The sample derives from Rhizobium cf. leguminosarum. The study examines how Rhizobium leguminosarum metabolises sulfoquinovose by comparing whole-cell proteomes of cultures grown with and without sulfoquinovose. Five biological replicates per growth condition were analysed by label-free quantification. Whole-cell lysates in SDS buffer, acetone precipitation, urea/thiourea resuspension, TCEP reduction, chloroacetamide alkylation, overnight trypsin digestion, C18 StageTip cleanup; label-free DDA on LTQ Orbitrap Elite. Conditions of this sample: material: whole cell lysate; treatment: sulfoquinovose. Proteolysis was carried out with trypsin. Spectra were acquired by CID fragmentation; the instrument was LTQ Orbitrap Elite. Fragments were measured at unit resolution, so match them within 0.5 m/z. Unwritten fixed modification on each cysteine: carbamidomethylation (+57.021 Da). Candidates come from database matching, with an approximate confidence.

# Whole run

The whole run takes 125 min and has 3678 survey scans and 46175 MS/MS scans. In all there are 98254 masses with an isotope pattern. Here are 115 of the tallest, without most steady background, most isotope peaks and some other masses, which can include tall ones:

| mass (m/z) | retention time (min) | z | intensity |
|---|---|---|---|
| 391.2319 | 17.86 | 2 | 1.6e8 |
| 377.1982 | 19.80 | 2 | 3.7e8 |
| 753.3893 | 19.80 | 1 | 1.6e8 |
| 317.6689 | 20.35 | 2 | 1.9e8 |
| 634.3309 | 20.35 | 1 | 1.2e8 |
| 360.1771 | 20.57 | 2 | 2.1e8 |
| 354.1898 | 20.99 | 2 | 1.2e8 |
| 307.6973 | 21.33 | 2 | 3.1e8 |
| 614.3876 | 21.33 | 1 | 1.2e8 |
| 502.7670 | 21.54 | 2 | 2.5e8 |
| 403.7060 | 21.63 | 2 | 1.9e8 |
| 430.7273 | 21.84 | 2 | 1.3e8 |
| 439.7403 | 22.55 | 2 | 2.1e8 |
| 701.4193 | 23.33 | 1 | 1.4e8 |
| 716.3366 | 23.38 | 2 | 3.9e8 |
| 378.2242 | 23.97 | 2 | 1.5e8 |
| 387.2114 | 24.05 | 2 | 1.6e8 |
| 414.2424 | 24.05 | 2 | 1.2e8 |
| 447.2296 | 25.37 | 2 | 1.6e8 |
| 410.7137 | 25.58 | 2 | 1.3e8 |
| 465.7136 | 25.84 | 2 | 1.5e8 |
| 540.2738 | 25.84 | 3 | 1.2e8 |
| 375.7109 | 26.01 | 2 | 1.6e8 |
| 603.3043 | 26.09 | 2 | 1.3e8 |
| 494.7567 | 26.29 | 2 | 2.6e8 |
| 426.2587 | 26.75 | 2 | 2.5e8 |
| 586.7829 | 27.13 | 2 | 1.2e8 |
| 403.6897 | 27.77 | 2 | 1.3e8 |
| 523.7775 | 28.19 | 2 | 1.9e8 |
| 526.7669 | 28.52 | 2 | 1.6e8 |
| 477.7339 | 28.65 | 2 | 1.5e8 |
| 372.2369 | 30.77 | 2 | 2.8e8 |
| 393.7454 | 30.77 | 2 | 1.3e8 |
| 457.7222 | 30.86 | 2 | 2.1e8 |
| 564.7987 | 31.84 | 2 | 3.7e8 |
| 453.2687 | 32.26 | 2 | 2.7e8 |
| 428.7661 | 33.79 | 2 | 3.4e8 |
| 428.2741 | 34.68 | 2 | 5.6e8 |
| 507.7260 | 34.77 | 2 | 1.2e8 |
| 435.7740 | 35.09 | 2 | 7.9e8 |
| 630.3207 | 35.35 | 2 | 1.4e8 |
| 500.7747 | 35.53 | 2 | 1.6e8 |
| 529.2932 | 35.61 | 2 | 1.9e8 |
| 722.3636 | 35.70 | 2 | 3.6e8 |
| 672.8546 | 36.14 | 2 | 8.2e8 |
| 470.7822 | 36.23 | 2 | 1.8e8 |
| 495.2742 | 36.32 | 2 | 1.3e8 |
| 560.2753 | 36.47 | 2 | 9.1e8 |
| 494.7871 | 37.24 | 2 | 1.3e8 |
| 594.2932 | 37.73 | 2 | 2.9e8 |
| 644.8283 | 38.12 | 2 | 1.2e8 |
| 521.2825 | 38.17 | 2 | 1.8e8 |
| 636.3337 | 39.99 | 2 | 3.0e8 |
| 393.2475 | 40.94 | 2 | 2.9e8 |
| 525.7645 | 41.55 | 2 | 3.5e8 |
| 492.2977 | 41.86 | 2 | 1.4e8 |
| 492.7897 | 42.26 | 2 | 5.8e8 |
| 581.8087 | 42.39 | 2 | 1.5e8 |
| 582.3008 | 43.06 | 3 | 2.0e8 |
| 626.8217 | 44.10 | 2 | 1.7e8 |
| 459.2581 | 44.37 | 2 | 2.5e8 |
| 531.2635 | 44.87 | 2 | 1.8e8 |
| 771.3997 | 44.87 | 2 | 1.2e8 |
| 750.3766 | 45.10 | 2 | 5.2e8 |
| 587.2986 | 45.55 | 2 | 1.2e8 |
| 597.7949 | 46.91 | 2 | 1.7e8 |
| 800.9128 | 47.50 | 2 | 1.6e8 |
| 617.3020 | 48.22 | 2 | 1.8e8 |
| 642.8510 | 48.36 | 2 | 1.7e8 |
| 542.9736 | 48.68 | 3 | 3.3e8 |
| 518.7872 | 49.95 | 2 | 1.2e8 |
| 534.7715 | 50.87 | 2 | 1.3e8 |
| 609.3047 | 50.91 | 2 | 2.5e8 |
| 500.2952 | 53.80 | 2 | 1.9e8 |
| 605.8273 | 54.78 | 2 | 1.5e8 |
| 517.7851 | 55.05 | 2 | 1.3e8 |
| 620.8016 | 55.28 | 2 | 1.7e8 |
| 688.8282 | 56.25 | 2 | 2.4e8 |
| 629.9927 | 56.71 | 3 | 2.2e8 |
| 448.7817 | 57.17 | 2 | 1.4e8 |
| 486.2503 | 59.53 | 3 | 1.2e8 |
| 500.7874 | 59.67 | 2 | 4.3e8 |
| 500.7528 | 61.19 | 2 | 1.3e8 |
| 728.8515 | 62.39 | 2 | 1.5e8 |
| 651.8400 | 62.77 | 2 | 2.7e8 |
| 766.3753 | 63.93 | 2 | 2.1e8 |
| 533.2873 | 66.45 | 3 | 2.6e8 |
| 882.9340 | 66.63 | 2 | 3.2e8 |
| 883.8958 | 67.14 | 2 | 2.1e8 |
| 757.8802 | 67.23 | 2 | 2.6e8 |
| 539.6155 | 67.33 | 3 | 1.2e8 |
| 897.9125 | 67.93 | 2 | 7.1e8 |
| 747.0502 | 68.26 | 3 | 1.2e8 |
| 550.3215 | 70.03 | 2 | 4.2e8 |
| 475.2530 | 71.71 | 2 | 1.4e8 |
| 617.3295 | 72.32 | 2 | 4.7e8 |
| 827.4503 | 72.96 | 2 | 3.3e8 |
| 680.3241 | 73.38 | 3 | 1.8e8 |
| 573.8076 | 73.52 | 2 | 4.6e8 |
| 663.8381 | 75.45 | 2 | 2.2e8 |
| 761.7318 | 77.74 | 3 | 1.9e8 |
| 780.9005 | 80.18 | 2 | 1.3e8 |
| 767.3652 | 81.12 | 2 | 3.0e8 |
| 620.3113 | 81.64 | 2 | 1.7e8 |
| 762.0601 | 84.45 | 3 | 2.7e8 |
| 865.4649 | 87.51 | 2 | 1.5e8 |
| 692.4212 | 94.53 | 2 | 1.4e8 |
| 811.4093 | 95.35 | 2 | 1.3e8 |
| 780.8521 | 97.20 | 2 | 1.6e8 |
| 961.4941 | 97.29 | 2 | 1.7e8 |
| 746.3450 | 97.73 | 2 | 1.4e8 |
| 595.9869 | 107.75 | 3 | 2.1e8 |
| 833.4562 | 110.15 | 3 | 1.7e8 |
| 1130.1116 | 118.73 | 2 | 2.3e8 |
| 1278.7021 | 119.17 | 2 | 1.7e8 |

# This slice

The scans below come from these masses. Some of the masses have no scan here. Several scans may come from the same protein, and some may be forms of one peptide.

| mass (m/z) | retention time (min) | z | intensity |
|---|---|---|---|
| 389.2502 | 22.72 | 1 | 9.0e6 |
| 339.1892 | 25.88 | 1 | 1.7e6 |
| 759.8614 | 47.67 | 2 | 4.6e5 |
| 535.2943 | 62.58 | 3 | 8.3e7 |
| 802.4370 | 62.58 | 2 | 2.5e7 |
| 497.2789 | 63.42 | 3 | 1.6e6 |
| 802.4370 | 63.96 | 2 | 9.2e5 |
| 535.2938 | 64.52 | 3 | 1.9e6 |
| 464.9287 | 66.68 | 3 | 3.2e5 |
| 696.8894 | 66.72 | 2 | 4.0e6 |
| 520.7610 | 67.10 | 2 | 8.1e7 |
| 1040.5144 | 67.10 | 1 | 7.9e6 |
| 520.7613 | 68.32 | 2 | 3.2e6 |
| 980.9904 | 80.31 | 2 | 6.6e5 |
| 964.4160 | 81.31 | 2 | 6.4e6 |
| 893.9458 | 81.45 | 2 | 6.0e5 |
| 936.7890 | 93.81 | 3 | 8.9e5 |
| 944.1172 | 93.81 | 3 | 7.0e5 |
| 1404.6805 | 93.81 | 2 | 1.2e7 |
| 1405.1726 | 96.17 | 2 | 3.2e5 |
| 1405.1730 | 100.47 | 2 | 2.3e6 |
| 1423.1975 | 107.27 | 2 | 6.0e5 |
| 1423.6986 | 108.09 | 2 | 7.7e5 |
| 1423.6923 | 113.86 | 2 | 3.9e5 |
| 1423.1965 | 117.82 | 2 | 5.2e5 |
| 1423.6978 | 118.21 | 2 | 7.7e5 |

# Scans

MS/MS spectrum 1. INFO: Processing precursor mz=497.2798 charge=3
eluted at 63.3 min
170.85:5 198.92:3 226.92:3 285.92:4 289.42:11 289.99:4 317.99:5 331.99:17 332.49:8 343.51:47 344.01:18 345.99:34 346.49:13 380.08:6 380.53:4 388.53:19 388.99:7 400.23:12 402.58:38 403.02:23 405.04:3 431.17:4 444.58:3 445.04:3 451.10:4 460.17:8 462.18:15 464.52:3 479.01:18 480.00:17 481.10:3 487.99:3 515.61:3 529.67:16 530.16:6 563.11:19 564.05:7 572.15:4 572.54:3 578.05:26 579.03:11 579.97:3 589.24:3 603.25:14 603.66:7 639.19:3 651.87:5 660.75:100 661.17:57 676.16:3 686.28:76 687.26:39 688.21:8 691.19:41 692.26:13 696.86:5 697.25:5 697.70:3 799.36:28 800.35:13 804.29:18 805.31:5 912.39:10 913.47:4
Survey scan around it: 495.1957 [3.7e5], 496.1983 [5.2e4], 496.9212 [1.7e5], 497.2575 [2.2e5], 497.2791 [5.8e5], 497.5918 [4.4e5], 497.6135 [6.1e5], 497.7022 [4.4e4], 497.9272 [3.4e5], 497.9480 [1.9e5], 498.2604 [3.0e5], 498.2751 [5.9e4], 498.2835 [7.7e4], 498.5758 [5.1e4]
Candidate peptides: {"PDEHVILPEIISK": "99%"}
Matched peaks: 289.42 [b5++], 343.51 [y6++], 345.99 [b6++], 400.23 [y7++], 402.58 [b7++], 460.17 [y4], 479.01 [b4], 515.61 [b9++], 563.11 [b10-H2O++], 578.05 [b5], 579.03 [b5 isotope], 589.24 [y5], 639.19 [y11++], 686.28 [y6], 687.26 [y6 isotope], 691.19 [b6], 692.26 [b6 isotope], 696.86 [y12++], 799.36 [y7], 800.35 [y7 isotope], 804.29 [b7], 805.31 [b7 isotope], 912.39 [y8], 913.47 [y8 isotope]

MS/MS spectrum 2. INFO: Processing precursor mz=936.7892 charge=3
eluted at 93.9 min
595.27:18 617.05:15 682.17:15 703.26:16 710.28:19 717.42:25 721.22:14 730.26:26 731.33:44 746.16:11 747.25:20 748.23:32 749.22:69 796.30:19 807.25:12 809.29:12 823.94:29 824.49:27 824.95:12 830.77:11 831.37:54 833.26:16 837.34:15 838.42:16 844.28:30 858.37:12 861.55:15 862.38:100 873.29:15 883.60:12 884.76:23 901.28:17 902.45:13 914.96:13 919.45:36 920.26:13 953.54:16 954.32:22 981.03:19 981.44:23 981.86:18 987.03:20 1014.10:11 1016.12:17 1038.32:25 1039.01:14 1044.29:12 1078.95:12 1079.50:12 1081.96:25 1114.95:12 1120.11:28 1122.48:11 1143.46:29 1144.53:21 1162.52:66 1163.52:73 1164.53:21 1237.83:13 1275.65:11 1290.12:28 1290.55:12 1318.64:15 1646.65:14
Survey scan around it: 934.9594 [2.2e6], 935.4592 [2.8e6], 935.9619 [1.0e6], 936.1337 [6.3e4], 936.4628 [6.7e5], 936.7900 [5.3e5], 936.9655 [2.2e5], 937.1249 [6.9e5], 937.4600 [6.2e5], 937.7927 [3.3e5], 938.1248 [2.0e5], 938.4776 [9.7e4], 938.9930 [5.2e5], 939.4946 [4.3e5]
Candidate peptides: {"TNNLQYNPVVFENLPEVNAAYDAGR": "90%"}
Matched peaks: 710.28 [b12++], 717.42 [b6-NH3], 823.94 [b14++], 831.37 [b7-NH3], 833.26 [y15++], 837.34 [y8], 919.45 [y9-NH3], 920.26 [y9-NH3 isotope], 981.44 [y18++], 1038.32 [y19++], 1079.50 [b19++], 1114.95 [b20++], 1143.46 [b10], 1144.53 [b10 isotope], 1162.52 [y11], 1275.65 [y12], 1290.55 [b11], 1646.65 [b14]

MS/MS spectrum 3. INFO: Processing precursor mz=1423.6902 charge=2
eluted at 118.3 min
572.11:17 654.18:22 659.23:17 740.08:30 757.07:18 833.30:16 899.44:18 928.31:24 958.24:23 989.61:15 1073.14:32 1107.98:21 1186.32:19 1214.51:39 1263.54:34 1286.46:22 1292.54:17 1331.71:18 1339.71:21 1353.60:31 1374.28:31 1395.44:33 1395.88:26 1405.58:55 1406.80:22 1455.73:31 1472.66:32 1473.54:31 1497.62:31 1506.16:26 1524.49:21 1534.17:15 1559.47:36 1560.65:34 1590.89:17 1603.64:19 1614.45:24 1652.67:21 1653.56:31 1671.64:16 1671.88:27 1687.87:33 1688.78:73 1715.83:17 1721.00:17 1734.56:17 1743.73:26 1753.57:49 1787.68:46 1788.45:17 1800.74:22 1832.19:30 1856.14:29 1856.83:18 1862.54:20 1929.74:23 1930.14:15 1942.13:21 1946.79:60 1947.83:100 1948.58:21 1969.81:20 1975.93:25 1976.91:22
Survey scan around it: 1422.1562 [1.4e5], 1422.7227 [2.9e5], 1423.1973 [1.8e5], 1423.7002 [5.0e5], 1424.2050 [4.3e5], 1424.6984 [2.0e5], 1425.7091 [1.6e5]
Candidate peptides: {"SALELSGAAVCVQSGTTTELN(+0.98)LADYFK": "75%", "anything else": "25%"}
Matched peaks: 572.11 [y4], 899.44 [b10], 1214.51 [y10], 1286.46 [b13], 1560.65 [y14], 1671.64 [y15-NH3], 1688.78 [y15], 1715.83 [b18-H2O], 1787.68 [y16], 1929.74 [y17-H2O], 1947.83 [y17], 1975.93 [b20], 1976.91 [b20 isotope]

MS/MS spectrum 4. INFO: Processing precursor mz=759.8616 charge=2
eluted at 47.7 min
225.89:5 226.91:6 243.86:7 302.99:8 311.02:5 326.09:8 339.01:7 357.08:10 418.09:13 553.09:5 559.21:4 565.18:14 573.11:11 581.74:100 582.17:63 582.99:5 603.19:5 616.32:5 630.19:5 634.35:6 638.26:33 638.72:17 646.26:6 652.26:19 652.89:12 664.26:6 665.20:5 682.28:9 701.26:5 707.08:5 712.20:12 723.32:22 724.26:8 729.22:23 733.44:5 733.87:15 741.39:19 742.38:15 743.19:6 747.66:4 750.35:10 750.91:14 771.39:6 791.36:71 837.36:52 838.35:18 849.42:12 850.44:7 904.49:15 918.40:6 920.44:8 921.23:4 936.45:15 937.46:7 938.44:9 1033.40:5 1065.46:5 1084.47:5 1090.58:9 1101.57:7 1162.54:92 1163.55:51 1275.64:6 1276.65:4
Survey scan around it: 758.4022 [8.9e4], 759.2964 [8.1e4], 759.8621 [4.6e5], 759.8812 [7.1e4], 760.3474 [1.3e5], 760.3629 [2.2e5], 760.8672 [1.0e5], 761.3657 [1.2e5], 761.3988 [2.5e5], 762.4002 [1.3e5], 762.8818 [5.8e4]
Compared with scan 2, the neutral mass is about 1289.64 Da lighter. Shared peaks include that scan's y8, y11 and y12. Shifted by that mass: scan 2's b14 to 357.08 (b3 here).
Candidate peptides: {"ENLPEVNAAYDAGR": "99%"}
Matched peaks: 226.91 [b2-NH3], 339.01 [b3-H2O], 357.08 [b3], 418.09 [y4], 565.18 [b5-H2O], 581.74 [y11++], 634.35 [y6-H2O], 638.26 [y12++], 652.26 [y6], 664.26 [b6-H2O], 682.28 [b6], 723.32 [y7], 724.26 [y7 isotope], 750.91 [p-H2O++], 837.36 [y8], 838.35 [y8 isotope], 849.42 [b8-H2O], 918.40 [y9-H2O], 920.44 [b9-H2O], 936.45 [y9], 937.46 [y9 isotope], 938.44 [b9], 1065.46 [y10], 1084.47 [b10-NH3], 1101.57 [b10], 1162.54 [y11], 1163.55 [y11 isotope], 1275.64 [y12], 1276.65 [y12 isotope]

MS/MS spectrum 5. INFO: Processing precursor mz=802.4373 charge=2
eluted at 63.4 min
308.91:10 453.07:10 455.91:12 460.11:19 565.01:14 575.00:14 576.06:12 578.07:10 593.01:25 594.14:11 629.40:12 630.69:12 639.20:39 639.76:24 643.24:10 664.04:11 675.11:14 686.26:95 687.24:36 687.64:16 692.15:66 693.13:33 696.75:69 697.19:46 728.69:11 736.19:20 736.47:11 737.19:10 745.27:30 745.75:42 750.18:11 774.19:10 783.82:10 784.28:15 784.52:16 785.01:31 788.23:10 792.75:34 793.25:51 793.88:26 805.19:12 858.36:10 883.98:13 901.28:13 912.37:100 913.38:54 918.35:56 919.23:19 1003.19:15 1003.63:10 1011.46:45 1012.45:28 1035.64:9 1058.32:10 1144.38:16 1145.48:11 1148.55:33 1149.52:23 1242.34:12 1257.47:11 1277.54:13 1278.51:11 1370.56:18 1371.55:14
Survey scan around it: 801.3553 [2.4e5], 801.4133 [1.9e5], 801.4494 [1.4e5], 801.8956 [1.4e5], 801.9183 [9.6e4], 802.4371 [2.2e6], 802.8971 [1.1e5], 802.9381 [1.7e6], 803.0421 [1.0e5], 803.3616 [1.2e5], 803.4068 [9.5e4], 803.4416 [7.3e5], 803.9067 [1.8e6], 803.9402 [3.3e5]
Against scan 1, the neutral mass is about 114.04 Da heavier. The peaks in common include that scan's y4, y6, y8, y11++ and y12++. Moved by the same mass: that scan's b4 to 593.01 (b5 here), b5 to 692.15 (b6 here), b6 to 805.19 (b7 here), b7 to 918.35 (b8 here).
Candidate peptides: {"NPDEHVILPEIISK": "99%"}
Matched peaks: 308.91 [b3-H2O], 455.91 [b4], 460.11 [y4], 565.01 [a5], 575.00 [b5-H2O or y10++], 593.01 [b5], 594.14 [b5 isotope], 639.20 [y11++], 675.11 [b6-NH3], 686.26 [y6], 687.24 [y6 isotope], 692.15 [b6], 693.13 [b6 isotope], 696.75 [y12++], 745.75 [y13++], 788.23 [b7-NH3], 793.25 [p-H2O++], 805.19 [b7], 901.28 [b8-NH3], 912.37 [y8], 913.38 [y8 isotope], 918.35 [b8], 919.23 [b8 isotope], 1011.46 [y9], 1012.45 [y9 isotope], 1144.38 [b10], 1145.48 [b10 isotope], 1148.55 [y10], 1149.52 [y10 isotope], 1257.47 [b11], 1277.54 [y11], 1278.51 [y11 isotope], 1370.56 [b12], 1371.55 [b12 isotope]

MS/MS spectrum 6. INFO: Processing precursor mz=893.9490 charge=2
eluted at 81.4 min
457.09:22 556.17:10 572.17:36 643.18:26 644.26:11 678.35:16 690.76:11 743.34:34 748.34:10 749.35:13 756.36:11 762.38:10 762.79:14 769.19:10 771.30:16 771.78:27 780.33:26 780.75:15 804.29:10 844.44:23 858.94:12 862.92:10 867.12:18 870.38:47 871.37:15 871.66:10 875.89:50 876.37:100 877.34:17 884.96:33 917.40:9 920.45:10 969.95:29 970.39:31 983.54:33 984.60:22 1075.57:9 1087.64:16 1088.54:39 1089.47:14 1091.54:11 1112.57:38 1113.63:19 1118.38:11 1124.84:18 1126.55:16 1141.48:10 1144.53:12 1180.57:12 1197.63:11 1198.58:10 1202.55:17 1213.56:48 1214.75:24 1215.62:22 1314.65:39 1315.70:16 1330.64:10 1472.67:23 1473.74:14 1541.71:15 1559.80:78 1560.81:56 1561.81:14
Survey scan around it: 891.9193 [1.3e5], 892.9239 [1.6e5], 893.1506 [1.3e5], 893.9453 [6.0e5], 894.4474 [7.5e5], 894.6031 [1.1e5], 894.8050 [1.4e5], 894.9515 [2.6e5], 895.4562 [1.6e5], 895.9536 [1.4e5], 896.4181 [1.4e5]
Candidate peptides: {"VQSGTTTELNLADYFK": "99%"}
Matched peaks: 457.09 [y3], 556.17 [b6-H2O], 572.17 [y4], 643.18 [y5], 644.26 [y5 isotope], 756.36 [y6], 780.33 [y14++], 804.29 [b8], 844.44 [y15++], 870.38 [y7], 871.37 [y7 isotope], 884.96 [p-H2O++], 917.40 [b9], 983.54 [y8], 984.60 [y8 isotope], 1112.57 [y9], 1113.63 [y9 isotope], 1126.55 [b11-H2O], 1144.53 [b11], 1197.63 [b12-H2O], 1213.56 [y10], 1214.75 [y10 isotope], 1314.65 [y11], 1315.70 [y11 isotope], 1330.64 [b13], 1472.67 [y13], 1473.74 [y13 isotope], 1541.71 [y14-H2O], 1559.80 [y14], 1560.81 [y14 isotope]

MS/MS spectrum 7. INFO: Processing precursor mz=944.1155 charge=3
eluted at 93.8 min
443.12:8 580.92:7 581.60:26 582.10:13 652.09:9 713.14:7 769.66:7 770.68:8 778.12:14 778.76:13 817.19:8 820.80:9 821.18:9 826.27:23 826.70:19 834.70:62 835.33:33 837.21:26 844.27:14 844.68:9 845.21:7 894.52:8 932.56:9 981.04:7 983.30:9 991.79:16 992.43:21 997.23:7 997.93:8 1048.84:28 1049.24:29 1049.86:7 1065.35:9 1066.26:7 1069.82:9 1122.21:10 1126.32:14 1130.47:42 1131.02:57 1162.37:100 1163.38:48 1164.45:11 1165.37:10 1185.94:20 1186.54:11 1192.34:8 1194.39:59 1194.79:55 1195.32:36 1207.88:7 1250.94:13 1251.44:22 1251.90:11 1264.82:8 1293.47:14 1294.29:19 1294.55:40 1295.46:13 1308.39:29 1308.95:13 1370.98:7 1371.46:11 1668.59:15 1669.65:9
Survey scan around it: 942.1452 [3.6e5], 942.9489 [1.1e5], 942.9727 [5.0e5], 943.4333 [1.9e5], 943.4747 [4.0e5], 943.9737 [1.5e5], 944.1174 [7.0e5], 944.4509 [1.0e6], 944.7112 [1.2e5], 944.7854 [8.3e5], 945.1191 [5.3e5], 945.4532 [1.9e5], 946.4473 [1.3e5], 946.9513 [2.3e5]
Against scan 2, the neutral mass is about 21.98 Da heavier. Shared peaks include that scan's y8 and y11. Shifted by that mass, divided by the ion's charge: scan 2's b14 to 1668.59, b14++ to 834.70, y15++ to 844.27, y18++ to 992.43, y19++ to 1049.24.
Candidate peptides: {"TNNLQYNPVVFENLPEVNAAYDAGR and a sodium ion in place of a proton (+21.982 Da), position not fixed by the fragments": "90%"}
Matched peaks: 443.12 [b4], 580.92 [y5], 581.60 [y11++], 652.09 [y6], 770.68 [y14++], 778.12 [b13++], 834.70 [b14++], 837.21 [y8], 844.27 [y15++], 992.43 [y18++], 997.93 [b17++], 1049.24 [y19++], 1065.35 [y10], 1066.26 [y10 isotope], 1126.32 [b10-NH3], 1131.02 [y20++], 1162.37 [y11], 1163.38 [y11 isotope], 1194.39 [y21++], 1251.44 [y22++], 1264.82 [b22++], 1308.39 [y23++], 1668.59 [b14], 1669.65 [b14 isotope]

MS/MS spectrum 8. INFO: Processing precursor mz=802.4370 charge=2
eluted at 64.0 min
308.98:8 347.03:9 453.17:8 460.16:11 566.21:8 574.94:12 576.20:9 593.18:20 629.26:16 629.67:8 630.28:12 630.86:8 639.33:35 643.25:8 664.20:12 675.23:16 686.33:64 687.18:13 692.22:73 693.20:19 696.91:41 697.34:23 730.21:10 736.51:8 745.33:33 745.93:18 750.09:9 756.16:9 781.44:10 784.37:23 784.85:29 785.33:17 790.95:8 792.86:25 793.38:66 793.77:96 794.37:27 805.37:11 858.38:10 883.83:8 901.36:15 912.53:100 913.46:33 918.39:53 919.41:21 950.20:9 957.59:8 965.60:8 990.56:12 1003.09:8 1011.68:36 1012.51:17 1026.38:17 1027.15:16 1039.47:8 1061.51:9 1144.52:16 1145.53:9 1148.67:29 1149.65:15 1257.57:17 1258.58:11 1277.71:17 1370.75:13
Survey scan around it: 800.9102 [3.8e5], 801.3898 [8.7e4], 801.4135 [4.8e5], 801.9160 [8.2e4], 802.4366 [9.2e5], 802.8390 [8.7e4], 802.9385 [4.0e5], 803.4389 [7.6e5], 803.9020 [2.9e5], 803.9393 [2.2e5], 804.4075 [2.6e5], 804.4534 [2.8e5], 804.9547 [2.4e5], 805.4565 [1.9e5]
Same precursor as scan 5. Recurring here: that scan's y6, y8, y9, y10, y11, y11++, y12++ and y13++.
Candidate peptides: {"NPDEHVILPEIISK": "99%"}
Matched peaks: 308.98 [b3-H2O], 460.16 [y4 or b8++], 574.94 [y10++], 576.20 [b5-NH3], 593.18 [b5], 639.33 [y11++], 664.20 [a6], 675.23 [b6-NH3], 686.33 [y6], 687.18 [y6 isotope], 692.22 [b6], 693.20 [b6 isotope], 696.91 [y12++], 745.33 [y13++], 781.44 [y7-H2O], 793.77 [p-H2O++], 805.37 [b7], 901.36 [b8-NH3], 912.53 [y8], 913.46 [y8 isotope], 918.39 [b8], 919.41 [b8 isotope], 1011.68 [y9], 1012.51 [y9 isotope], 1144.52 [b10], 1145.53 [b10 isotope], 1148.67 [y10], 1149.65 [y10 isotope], 1257.57 [b11], 1258.58 [b11 isotope], 1277.71 [y11], 1370.75 [b12]

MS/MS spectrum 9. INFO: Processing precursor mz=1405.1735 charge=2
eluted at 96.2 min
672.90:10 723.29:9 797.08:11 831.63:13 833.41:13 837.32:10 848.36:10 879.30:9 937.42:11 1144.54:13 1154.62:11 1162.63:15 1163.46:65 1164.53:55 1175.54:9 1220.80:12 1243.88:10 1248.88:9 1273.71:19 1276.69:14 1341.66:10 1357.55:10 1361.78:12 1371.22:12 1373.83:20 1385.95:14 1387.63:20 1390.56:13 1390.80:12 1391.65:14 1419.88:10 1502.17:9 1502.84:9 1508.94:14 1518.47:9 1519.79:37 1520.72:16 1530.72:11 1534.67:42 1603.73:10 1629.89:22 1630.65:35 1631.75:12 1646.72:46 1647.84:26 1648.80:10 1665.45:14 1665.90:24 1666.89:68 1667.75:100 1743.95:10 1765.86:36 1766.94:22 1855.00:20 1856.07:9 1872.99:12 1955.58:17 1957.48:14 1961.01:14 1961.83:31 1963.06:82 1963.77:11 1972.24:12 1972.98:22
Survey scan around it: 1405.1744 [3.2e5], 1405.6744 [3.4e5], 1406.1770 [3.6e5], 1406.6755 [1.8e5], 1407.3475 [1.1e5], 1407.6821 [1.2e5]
Candidate peptides: {"TNNLQYNPVVFENLPEVN(+0.98)AAYDAGR": "45%", "TNNLQYNPVVFEN(+0.98)LPEVNAAYDAGR": "25%", "anything else": "30%"}
Matched peaks for the leading candidate: 723.29 [y7], 848.36 [b7], 937.42 [y9], 1163.46 [y11], 1164.53 [y11 isotope], 1273.71 [b11-NH3], 1276.69 [y12], 1390.56 [y13], 1519.79 [y14], 1520.72 [y14 isotope], 1629.89 [b14-NH3], 1646.72 [b14], 1647.84 [b14 isotope], 1666.89 [y15], 1743.95 [b15], 1765.86 [y16], 1766.94 [y16 isotope], 1855.00 [b16-H2O], 1856.07 [b16-H2O isotope], 1872.99 [b16], 1961.83 [y18]

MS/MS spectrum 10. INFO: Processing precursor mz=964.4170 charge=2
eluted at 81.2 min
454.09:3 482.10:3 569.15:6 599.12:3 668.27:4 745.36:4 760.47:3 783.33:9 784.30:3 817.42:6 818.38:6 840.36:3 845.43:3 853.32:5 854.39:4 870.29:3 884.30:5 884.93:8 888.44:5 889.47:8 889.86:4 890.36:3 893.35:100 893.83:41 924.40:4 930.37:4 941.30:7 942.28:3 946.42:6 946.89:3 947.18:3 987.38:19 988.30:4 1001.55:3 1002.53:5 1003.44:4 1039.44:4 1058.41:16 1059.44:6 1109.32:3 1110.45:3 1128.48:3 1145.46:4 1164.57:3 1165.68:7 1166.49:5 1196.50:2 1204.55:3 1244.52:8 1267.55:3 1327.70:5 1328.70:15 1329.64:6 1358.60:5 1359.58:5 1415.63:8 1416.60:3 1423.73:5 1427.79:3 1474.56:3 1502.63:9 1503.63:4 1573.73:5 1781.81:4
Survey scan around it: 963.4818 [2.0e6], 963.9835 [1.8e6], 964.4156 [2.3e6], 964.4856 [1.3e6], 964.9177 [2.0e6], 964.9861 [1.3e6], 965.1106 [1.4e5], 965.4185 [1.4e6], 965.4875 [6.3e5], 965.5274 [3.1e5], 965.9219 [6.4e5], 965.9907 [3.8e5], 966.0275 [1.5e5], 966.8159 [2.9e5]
Candidate peptides: {"AAPDASGNWAGFDVDFCK": "99%"}
Matched peaks: 454.09 [y3], 569.15 [y4], 668.27 [y5], 783.33 [y6], 784.30 [y6 isotope], 853.32 [b9-NH3], 870.29 [b9], 893.35 [y16++], 924.40 [b10-NH3], 930.37 [y7], 941.30 [b10], 942.28 [b10 isotope], 987.38 [y8], 988.30 [y8 isotope], 1058.41 [y9], 1059.44 [y9 isotope], 1128.48 [b12-NH3], 1145.46 [b12], 1244.52 [y10], 1358.60 [y11], 1359.58 [b14], 1415.63 [y12], 1416.60 [y12 isotope], 1474.56 [b15], 1502.63 [y13], 1503.63 [y13 isotope], 1573.73 [y14], 1781.81 [b17]

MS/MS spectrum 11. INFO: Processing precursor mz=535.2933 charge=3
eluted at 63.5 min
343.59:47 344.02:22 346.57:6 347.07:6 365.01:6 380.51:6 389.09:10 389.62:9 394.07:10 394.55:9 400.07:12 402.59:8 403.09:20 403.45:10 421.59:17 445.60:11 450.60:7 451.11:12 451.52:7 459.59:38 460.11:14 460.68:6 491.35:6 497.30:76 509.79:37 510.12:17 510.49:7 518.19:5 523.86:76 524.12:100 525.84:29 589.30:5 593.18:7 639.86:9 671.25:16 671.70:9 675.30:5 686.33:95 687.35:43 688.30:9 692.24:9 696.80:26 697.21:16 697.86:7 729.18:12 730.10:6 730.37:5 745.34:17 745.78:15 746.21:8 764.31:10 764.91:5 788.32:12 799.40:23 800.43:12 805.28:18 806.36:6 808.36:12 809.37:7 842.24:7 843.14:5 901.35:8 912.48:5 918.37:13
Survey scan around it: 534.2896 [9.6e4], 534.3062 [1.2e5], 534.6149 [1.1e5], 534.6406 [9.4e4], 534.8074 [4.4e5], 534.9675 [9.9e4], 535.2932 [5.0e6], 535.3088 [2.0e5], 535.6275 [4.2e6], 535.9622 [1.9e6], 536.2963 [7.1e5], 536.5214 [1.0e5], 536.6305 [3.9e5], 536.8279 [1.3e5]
Same neutral mass as scan 8, at another charge and at about the same time. Shared peaks include scan 8's b5, b6, b7, b8, y6, y8, y12++ and y13++.
Candidate peptides: {"NPDEHVILPEIISK": "99%"}
Matched peaks: 343.59 [y6++], 346.57 [b6++], 347.07 [y3], 394.07 [b7-H2O++], 400.07 [y7++], 403.09 [b7++], 450.60 [b8-H2O++], 459.59 [b8++], 497.30 [y13+++ or y9-H2O++], 589.30 [y5], 593.18 [b5], 686.33 [y6], 687.35 [y6 isotope], 692.24 [b6], 696.80 [y12++], 745.34 [y13++], 799.40 [y7], 800.43 [y7 isotope], 805.28 [b7], 806.36 [b7 isotope], 912.48 [y8], 918.37 [b8]

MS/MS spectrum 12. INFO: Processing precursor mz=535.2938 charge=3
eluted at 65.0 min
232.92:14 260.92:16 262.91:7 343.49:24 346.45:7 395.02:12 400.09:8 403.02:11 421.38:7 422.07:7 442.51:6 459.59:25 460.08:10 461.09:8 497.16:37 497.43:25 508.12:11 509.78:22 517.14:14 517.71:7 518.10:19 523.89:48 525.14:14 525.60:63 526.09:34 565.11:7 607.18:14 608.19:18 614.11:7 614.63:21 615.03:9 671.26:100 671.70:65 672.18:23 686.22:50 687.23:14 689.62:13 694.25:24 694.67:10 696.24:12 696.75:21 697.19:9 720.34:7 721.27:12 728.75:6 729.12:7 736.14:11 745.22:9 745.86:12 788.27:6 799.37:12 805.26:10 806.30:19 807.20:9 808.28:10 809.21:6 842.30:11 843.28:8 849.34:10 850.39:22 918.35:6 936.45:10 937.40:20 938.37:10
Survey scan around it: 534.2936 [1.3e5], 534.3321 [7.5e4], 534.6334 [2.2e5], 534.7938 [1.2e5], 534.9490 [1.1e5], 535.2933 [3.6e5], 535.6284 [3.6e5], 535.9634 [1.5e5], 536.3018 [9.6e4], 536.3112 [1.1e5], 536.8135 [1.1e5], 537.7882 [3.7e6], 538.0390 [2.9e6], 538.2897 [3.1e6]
The same neutral mass as scan 8, at another charge. Shared peaks include scan 8's b7, b8 and y12++.
Candidate peptides: {"NPDEHVILPEIISK": "98%"}
Matched peaks: 460.08 [b8++ or y4], 497.43 [y13+++ or y9-H2O++], 508.12 [b9++], 686.22 [y6 or b12++], 696.75 [y12++], 720.34 [b13-H2O++], 788.27 [b7-NH3], 799.37 [y7], 805.26 [b7], 918.35 [b8]

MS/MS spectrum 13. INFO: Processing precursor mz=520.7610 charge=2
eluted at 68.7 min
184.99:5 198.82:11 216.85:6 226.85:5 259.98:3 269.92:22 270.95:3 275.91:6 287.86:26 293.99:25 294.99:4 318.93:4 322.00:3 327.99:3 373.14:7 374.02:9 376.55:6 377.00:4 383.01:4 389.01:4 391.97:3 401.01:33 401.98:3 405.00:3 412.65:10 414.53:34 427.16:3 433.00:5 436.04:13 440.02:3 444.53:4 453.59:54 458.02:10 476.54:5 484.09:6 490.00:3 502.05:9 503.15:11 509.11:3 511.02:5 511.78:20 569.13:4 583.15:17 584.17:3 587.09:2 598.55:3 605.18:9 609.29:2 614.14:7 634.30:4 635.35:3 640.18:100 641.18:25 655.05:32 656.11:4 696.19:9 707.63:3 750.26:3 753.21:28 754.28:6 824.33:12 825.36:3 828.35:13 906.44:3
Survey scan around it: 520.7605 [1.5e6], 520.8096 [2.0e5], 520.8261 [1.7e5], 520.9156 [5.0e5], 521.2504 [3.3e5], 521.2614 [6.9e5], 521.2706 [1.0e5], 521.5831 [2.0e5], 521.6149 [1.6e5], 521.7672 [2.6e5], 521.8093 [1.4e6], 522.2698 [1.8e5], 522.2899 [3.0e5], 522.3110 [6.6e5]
Candidate peptides: {"DTALGFNFR": "99%"}
Matched peaks: 198.82 [b2-H2O], 216.85 [b2], 259.98 [a3], 269.92 [b3-H2O], 287.86 [b3], 322.00 [y2], 377.00 [y6++], 383.01 [b4-H2O], 401.01 [b4], 401.98 [b4 isotope], 412.65 [y7++], 436.04 [y3], 440.02 [b5-H2O], 458.02 [b5], 511.78 [p-H2O++], 583.15 [y4], 584.17 [y4 isotope], 587.09 [b6-H2O], 605.18 [b6], 640.18 [y5], 641.18 [y5 isotope], 753.21 [y6], 754.28 [y6 isotope], 824.33 [y7], 825.36 [y7 isotope]

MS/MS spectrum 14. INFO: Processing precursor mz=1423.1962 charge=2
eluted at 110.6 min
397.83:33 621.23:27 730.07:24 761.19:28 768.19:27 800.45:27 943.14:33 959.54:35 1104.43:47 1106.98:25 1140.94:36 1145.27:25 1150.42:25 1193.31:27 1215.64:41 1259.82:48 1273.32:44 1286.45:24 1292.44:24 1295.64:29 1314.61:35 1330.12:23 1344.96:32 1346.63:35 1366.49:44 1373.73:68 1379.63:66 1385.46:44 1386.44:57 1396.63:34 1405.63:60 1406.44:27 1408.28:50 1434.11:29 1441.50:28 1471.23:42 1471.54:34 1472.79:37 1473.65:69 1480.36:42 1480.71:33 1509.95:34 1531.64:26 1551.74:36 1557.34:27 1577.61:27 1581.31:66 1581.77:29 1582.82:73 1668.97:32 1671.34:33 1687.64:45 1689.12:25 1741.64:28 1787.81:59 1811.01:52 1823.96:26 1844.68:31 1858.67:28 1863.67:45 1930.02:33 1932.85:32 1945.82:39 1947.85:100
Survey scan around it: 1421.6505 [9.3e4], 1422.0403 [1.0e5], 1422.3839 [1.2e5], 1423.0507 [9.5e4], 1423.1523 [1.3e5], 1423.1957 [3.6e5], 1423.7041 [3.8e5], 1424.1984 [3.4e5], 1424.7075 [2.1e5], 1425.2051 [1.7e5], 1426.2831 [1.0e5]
Candidate peptides: {"SALELSGAAVCVQSGTTTELNLADYFK": "60%", "anything else": "40%"}
Matched peaks: 800.45 [b9], 1286.45 [b13], 1314.61 [y11], 1373.73 [b14], 1379.63 [y26++], 1472.79 [y13], 1531.64 [b16], 1687.64 [y15]

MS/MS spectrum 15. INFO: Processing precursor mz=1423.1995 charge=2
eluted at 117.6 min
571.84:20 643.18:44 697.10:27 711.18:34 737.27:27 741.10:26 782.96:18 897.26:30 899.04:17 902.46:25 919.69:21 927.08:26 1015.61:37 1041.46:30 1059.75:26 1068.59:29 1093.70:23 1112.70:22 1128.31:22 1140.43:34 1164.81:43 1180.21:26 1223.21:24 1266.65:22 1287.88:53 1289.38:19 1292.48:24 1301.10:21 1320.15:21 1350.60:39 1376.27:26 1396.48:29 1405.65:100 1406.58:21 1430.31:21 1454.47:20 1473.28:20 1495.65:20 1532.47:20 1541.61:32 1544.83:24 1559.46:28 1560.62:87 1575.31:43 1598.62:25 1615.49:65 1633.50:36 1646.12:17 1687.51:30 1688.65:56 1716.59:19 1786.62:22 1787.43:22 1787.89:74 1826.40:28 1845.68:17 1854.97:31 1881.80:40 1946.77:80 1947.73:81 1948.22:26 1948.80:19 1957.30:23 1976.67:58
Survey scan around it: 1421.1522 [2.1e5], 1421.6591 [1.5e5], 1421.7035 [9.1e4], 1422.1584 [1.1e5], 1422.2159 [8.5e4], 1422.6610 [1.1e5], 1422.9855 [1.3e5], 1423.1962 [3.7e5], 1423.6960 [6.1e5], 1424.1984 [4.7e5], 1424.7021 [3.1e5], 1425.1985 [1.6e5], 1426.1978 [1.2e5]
Candidate peptides: {"SALELSGAAVCVQSGTTTELNLADYFK": "90%"}
Matched peaks: 643.18 [y5], 711.18 [b8-H2O], 1041.46 [b11-H2O], 1140.43 [b12-H2O], 1223.21 [y23++], 1287.88 [y24++], 1559.46 [y14], 1687.51 [y15], 1716.59 [b18-NH3], 1786.62 [y16], 1787.43 [y16 isotope], 1845.68 [b19-NH3], 1946.77 [y17], 1947.73 [y17 isotope]

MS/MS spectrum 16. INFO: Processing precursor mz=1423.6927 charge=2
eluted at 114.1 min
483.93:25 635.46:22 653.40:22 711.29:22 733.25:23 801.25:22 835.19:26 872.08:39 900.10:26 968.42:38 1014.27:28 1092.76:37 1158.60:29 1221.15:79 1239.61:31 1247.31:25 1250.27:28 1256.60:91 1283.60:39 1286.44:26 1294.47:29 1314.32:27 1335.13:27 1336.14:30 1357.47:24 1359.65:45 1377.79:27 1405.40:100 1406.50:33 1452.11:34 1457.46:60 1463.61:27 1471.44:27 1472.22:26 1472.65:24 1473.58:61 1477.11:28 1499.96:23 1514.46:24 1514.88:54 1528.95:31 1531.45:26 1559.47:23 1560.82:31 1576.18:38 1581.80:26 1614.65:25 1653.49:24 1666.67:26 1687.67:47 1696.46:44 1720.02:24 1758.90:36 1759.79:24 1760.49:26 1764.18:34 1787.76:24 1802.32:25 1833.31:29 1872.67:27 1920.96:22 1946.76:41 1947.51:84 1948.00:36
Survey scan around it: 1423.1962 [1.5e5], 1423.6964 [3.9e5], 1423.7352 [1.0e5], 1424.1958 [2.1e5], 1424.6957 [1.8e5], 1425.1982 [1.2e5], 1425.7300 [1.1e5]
Candidate peptides: {"SALELSGAAVCVQSGTTTELN(+0.98)LADYFK": "40%", "SALELSGAAVCVQSGTTTELNLADYFK as its M+1 isotope": "15%", "anything else": "45%"}
Matched peaks for the leading candidate: 711.29 [b8-H2O], 1158.60 [b12], 1286.44 [b13], 1473.58 [y13], 1560.82 [y14], 1614.65 [b17-H2O], 1787.76 [y16]

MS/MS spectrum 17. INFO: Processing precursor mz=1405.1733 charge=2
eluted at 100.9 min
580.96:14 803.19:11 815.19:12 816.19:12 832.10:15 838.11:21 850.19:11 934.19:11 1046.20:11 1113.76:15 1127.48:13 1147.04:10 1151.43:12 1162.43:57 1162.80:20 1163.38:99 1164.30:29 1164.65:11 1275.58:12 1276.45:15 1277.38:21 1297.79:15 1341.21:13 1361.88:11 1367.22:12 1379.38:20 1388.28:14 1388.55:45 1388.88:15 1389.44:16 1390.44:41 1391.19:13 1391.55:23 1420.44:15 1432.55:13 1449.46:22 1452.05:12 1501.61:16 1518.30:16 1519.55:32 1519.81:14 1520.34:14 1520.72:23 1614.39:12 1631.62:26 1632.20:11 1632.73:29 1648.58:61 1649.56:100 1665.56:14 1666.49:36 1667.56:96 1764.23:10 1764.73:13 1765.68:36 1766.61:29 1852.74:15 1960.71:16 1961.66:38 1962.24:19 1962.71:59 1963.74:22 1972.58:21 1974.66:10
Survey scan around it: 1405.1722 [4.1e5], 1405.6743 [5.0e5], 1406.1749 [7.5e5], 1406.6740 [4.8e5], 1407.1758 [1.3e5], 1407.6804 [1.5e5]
Candidate peptides: {"TNNLQYNPVVFENLPEVN(+0.98)AAYDAGR": "35%", "TNNLQYNPVVFEN(+0.98)LPEVNAAYDAGR": "20%", "TNN(+0.98)LQYNPVVFENLPEVNAAYDAGR": "5%", "TNNLQYN(+0.98)PVVFENLPEVNAAYDAGR": "5%", "anything else": "35%"}
Matched peaks for the leading candidate: 580.96 [y5], 838.11 [y8], 1163.38 [y11], 1164.30 [y11 isotope], 1276.45 [y12], 1390.44 [y13], 1519.55 [y14], 1649.56 [y15-NH3], 1666.49 [y15], 1765.68 [y16], 1766.61 [y16 isotope], 1961.66 [y18]

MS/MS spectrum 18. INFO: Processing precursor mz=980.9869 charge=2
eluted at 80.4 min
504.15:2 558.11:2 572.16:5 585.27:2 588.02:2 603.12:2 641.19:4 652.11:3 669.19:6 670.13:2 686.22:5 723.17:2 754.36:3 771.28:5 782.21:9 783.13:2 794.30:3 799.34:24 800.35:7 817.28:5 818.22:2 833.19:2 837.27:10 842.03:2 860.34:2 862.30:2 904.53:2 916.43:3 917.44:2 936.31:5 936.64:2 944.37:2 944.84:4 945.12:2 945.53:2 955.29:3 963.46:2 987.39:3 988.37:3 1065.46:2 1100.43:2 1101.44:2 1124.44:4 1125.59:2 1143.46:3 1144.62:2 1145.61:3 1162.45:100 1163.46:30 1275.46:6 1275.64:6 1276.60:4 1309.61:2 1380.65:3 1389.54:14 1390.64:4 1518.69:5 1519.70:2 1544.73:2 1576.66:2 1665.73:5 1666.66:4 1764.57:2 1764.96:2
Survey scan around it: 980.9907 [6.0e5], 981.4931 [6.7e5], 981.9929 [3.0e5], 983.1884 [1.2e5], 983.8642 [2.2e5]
Compared with scan 4, the neutral mass is about 442.25 Da heavier. The peaks in common include that scan's y6, y7, y8, y9, y10, y11 and y12. Moved by the same mass: that scan's b3 to 799.34 (b7 here), b6 to 1124.44 (b10 here), b9 to 1380.65 (b13 here).
Candidate peptides: {"PVVFENLPEVNAAYDAGR": "99%"}
Matched peaks: 572.16 [b5], 652.11 [y6], 669.19 [b6-NH3], 670.13 [b6-NH3 isotope], 686.22 [b6], 723.17 [y7], 771.28 [a7], 782.21 [b7-NH3], 783.13 [b7-NH3 isotope], 799.34 [b7], 800.35 [b7 isotope], 837.27 [y8], 936.31 [y9], 1065.46 [y10], 1124.44 [b10], 1125.59 [b10 isotope], 1162.45 [y11], 1163.46 [y11 isotope], 1275.64 [y12], 1276.60 [y12 isotope], 1309.61 [b12], 1380.65 [b13], 1389.54 [y13], 1390.64 [y13 isotope], 1518.69 [y14], 1519.70 [y14 isotope], 1665.73 [y15], 1666.66 [y15 isotope]

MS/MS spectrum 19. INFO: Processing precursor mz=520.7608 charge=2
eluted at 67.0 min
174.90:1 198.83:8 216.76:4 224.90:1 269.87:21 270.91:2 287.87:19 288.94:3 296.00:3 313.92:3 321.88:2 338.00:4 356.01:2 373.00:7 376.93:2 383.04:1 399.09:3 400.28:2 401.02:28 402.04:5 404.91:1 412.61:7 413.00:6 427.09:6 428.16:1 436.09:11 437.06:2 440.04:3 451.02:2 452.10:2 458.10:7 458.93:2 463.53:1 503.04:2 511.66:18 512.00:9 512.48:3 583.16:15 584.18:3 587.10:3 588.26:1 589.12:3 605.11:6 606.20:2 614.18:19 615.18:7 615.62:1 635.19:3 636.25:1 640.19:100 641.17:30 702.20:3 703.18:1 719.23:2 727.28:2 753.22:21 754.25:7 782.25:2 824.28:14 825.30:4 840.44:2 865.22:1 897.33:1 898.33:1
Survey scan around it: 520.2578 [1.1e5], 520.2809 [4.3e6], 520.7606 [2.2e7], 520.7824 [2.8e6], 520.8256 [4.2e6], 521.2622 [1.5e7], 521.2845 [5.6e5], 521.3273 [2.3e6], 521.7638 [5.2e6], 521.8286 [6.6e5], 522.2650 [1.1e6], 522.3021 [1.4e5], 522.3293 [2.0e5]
The same precursor as scan 13, but 2 min earlier. The peaks in common include that scan's b5, b6, y3, y4, y5, y6, y7 and y7++.
Candidate peptides: {"DTALGFNFR": "99%"}
Matched peaks: 198.83 [b2-H2O], 269.87 [b3-H2O], 287.87 [b3], 401.02 [b4], 402.04 [b4 isotope], 412.61 [y7++], 436.09 [y3], 437.06 [y3 isotope], 440.04 [b5-H2O], 458.10 [b5], 458.93 [b5 isotope], 511.66 [p-H2O++], 583.16 [y4], 584.18 [y4 isotope], 587.10 [b6-H2O], 588.26 [b6-H2O isotope], 605.11 [b6], 606.20 [b6 isotope], 640.19 [y5], 641.17 [y5 isotope], 702.20 [b7-NH3], 703.18 [b7-NH3 isotope], 719.23 [b7], 753.22 [y6], 754.25 [y6 isotope], 824.28 [y7], 825.30 [y7 isotope]

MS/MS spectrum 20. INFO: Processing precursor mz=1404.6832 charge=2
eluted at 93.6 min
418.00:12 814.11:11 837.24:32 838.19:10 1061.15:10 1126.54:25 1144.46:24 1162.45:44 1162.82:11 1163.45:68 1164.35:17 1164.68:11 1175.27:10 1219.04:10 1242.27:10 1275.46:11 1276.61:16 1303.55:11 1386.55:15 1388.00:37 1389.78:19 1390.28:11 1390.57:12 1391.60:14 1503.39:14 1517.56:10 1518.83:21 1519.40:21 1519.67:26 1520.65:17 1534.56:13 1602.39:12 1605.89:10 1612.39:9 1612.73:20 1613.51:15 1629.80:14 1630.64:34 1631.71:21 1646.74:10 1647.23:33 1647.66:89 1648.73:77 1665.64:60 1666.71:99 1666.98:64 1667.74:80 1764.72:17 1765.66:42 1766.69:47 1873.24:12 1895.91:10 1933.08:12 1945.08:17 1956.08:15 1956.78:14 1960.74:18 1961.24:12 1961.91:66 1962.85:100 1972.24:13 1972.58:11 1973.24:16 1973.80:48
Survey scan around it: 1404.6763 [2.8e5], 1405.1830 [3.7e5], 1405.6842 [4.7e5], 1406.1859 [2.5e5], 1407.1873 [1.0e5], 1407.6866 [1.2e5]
Same neutral mass as scan 2, at another charge and at about the same time. The peaks in common include scan 2's b14, y8, y11 and y12.
Candidate peptides: {"TNNLQYNPVVFENLPEVNAAYDAGR": "90%"}
Matched peaks: 418.00 [y4], 837.24 [y8], 838.19 [y8 isotope], 1126.54 [b10-NH3], 1144.46 [y11-H2O], 1162.45 [y11], 1275.46 [y12], 1389.78 [y13], 1518.83 [y14], 1629.80 [b14-NH3], 1646.74 [b14], 1665.64 [y15], 1764.72 [y16], 1960.74 [y18]

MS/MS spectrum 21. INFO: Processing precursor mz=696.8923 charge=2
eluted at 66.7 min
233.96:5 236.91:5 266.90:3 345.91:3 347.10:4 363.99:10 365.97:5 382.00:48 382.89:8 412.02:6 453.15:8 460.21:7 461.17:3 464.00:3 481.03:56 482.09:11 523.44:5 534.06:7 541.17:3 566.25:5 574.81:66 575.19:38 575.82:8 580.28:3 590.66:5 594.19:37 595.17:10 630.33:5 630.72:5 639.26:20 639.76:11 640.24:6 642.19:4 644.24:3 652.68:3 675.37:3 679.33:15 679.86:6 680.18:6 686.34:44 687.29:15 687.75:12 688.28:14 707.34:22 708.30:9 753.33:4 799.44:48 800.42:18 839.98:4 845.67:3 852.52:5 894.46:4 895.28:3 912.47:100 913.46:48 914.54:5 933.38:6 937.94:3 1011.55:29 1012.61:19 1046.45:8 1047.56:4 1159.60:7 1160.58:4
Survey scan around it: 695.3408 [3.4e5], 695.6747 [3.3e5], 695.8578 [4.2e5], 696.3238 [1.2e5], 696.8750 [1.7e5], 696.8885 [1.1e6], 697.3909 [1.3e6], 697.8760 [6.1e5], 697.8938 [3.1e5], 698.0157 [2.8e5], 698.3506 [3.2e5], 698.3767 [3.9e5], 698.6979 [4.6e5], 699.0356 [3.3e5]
Relative to scan 1, the neutral mass is about 97.05 Da lighter. Shared peaks include scan 1's y4, y6, y7, y8 and y11++. Shifted by that mass: that scan's b4 to 382.00 (b3 here), b5 to 481.03 (b4 here), b6 to 594.19 (b5 here), b7 to 707.34 (b6 here).
Candidate peptides: {"DEHVILPEIISK": "99%"}
Matched peaks: 233.96 [y2], 347.10 [y3], 363.99 [b3-H2O], 382.00 [b3], 382.89 [b3 isotope], 453.15 [a4], 460.21 [y4], 461.17 [y4 isotope], 481.03 [b4], 482.09 [b4 isotope], 566.25 [a5], 574.81 [y10++], 594.19 [b5], 595.17 [b5 isotope], 639.26 [y11++], 679.33 [a6], 686.34 [y6], 687.29 [y6 isotope], 687.75 [p-H2O++], 707.34 [b6], 708.30 [b6 isotope], 799.44 [y7], 800.42 [y7 isotope], 894.46 [y8-H2O], 912.47 [y8], 913.46 [y8 isotope], 933.38 [b8], 1011.55 [y9], 1012.61 [y9 isotope], 1046.45 [b9], 1047.56 [b9 isotope], 1159.60 [b10], 1160.58 [b10 isotope]

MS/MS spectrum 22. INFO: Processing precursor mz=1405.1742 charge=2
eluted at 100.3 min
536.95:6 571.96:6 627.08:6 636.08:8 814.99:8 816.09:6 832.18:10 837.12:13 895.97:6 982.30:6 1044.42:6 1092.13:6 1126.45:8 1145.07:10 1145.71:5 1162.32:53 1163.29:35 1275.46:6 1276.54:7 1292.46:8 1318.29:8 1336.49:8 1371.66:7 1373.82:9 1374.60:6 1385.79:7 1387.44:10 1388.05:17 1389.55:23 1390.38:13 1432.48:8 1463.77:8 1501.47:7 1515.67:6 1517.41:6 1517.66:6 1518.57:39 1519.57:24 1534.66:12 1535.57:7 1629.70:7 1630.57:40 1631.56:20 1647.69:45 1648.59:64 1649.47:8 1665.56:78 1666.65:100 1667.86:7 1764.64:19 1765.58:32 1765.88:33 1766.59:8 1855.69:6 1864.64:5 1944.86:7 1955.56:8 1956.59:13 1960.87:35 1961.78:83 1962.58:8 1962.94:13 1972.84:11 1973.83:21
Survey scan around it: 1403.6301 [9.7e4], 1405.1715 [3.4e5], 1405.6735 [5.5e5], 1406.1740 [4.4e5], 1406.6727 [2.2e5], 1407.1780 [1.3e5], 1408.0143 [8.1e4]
Candidate peptides: {"TNNLQYNPVVFEN(+0.98)LPEVNAAYDAGR": "25%", "TNN(+0.98)LQYNPVVFENLPEVNAAYDAGR": "20%", "TN(+0.98)NLQYNPVVFENLPEVNAAYDAGR": "20%", "TNNLQYN(+0.98)PVVFENLPEVNAAYDAGR": "10%", "anything else": "25%"}
Matched peaks for the leading candidate: 837.12 [y8], 1044.42 [b9], 1126.45 [b10-NH3], 1162.32 [y11], 1163.29 [y11 isotope], 1275.46 [y12], 1501.47 [y14-H2O], 1517.66 [b13-NH3], 1534.66 [b13], 1535.57 [b13 isotope], 1629.70 [b14-H2O], 1630.57 [b14-NH3], 1631.56 [b14-NH3 isotope], 1647.69 [b14], 1666.65 [y15], 1765.88 [y16], 1855.69 [b16-H2O], 1864.64 [y17], 1961.78 [y18], 1962.58 [y18 isotope], 1972.84 [b17]

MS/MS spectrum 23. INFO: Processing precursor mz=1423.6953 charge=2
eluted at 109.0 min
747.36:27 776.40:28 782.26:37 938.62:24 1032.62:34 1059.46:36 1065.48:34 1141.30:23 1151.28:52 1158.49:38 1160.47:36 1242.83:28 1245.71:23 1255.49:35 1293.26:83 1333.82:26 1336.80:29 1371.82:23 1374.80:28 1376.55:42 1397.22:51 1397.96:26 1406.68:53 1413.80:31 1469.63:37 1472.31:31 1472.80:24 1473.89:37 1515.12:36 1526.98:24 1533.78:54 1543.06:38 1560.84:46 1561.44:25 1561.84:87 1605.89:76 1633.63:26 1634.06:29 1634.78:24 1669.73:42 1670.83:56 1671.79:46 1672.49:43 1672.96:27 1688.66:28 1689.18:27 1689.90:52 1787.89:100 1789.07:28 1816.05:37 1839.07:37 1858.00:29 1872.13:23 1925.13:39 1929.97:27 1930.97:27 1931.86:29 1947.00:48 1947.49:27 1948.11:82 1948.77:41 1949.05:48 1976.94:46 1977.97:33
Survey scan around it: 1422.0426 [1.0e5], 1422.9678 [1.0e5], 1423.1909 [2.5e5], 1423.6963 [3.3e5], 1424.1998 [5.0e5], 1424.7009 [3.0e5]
Candidate peptides: {"SALELSGAAVCVQSGTTTELN(+0.98)LADYFK": "40%", "SALELSGAAVCVQ(+0.98)SGTTTELNLADYFK": "10%", "anything else": "50%"}
Matched peaks for the leading candidate: 1059.46 [b11 or y19++], 1158.49 [b12], 1473.89 [y13], 1560.84 [y14], 1688.66 [y15], 1787.89 [y16], 1789.07 [y16 isotope], 1929.97 [y17-H2O], 1930.97 [y17-H2O isotope], 1948.11 [y17]

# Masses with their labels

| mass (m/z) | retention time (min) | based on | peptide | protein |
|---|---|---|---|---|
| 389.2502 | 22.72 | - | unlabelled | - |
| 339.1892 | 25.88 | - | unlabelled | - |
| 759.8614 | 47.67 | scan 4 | ENLPEVNAAYDAGR | Amino acid ABC transporter substrate-binding protein (A0A7Y2R425) |
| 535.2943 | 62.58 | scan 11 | NPDEHVILPEIISK | Amino acid ABC transporter substrate-binding protein (A0A7Y2R425) |
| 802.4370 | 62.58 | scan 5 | NPDEHVILPEIISK | Amino acid ABC transporter substrate-binding protein (A0A7Y2R425) |
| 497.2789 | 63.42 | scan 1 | PDEHVILPEIISK | Amino acid ABC transporter substrate-binding protein (A0A7Y2R425) |
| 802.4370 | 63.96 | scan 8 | NPDEHVILPEIISK | Amino acid ABC transporter substrate-binding protein (A0A7Y2R425) |
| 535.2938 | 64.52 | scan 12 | NPDEHVILPEIISK | Amino acid ABC transporter substrate-binding protein (A0A7Y2R425) |
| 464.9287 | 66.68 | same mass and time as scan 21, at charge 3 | DEHVILPEIISK | Amino acid ABC transporter substrate-binding protein (A0A7Y2R425) |
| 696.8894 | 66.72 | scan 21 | DEHVILPEIISK | Amino acid ABC transporter substrate-binding protein (A0A7Y2R425) |
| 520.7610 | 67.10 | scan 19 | DTALGFNFR | Amino acid ABC transporter substrate-binding protein (A0A7Y2R425) |
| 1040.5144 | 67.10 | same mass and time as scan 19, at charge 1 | DTALGFNFR | Amino acid ABC transporter substrate-binding protein (A0A7Y2R425) |
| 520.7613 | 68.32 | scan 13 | DTALGFNFR | Amino acid ABC transporter substrate-binding protein (A0A7Y2R425) |
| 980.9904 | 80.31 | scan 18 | PVVFENLPEVNAAYDAGR | Amino acid ABC transporter substrate-binding protein (A0A7Y2R425) |
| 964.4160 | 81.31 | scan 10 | AAPDASGNWAGFDVDFCK | Amino acid ABC transporter substrate-binding protein (A0A7Y2R425) |
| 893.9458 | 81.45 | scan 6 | VQSGTTTELNLADYFK | Amino acid ABC transporter substrate-binding protein (A0A7Y2R425) |
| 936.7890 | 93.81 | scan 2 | TNNLQYNPVVFENLPEVNAAYDAGR | Amino acid ABC transporter substrate-binding protein (A0A7Y2R425) |
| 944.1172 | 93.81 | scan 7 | TNNLQYNPVVFENLPEVNAAYDAGR and a sodium ion in place of a proton (+21.982 Da), position not fixed by the fragments | Amino acid ABC transporter substrate-binding protein (A0A7Y2R425) |
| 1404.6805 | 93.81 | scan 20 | TNNLQYNPVVFENLPEVNAAYDAGR | Amino acid ABC transporter substrate-binding protein (A0A7Y2R425) |
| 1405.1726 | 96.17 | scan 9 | TNNLQYNPVVFENLPEVN(+0.98)AAYDAGR (only a guess) | Amino acid ABC transporter substrate-binding protein (A0A7Y2R425), if the peptide is right |
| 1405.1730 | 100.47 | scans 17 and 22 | TNNLQYNPVVFENLPEVN(+0.98)AAYDAGR (only a guess) | Amino acid ABC transporter substrate-binding protein (A0A7Y2R425), if the peptide is right |
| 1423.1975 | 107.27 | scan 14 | SALELSGAAVCVQSGTTTELNLADYFK (uncertain) | Amino acid ABC transporter substrate-binding protein (A0A7Y2R425), if the peptide is right |
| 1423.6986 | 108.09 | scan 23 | SALELSGAAVCVQSGTTTELN(+0.98)LADYFK (only a guess) | Amino acid ABC transporter substrate-binding protein (A0A7Y2R425), if the peptide is right |
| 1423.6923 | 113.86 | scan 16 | SALELSGAAVCVQSGTTTELN(+0.98)LADYFK (only a guess) | Amino acid ABC transporter substrate-binding protein (A0A7Y2R425), if the peptide is right |
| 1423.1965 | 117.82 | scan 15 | SALELSGAAVCVQSGTTTELNLADYFK | Amino acid ABC transporter substrate-binding protein (A0A7Y2R425) |
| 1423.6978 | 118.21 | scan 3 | SALELSGAAVCVQSGTTTELN(+0.98)LADYFK (uncertain) | Amino acid ABC transporter substrate-binding protein (A0A7Y2R425), if the peptide is right |

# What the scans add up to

- Scans 1, 2, 4, 5, 6, 7, 8, 10, 11, 12, 13, 15, 18, 19, 20 and 21: 10 peptides of Amino acid ABC transporter substrate-binding protein (HLI17_11345, A0A7Y2R425, Rhizobium laguerreae). These scans cover residues 48-65, 111-119, 139-190 and 210-223 of its 341 residues. Scans 3, 9, 14, 16, 17, 22 and 23 may belong here too.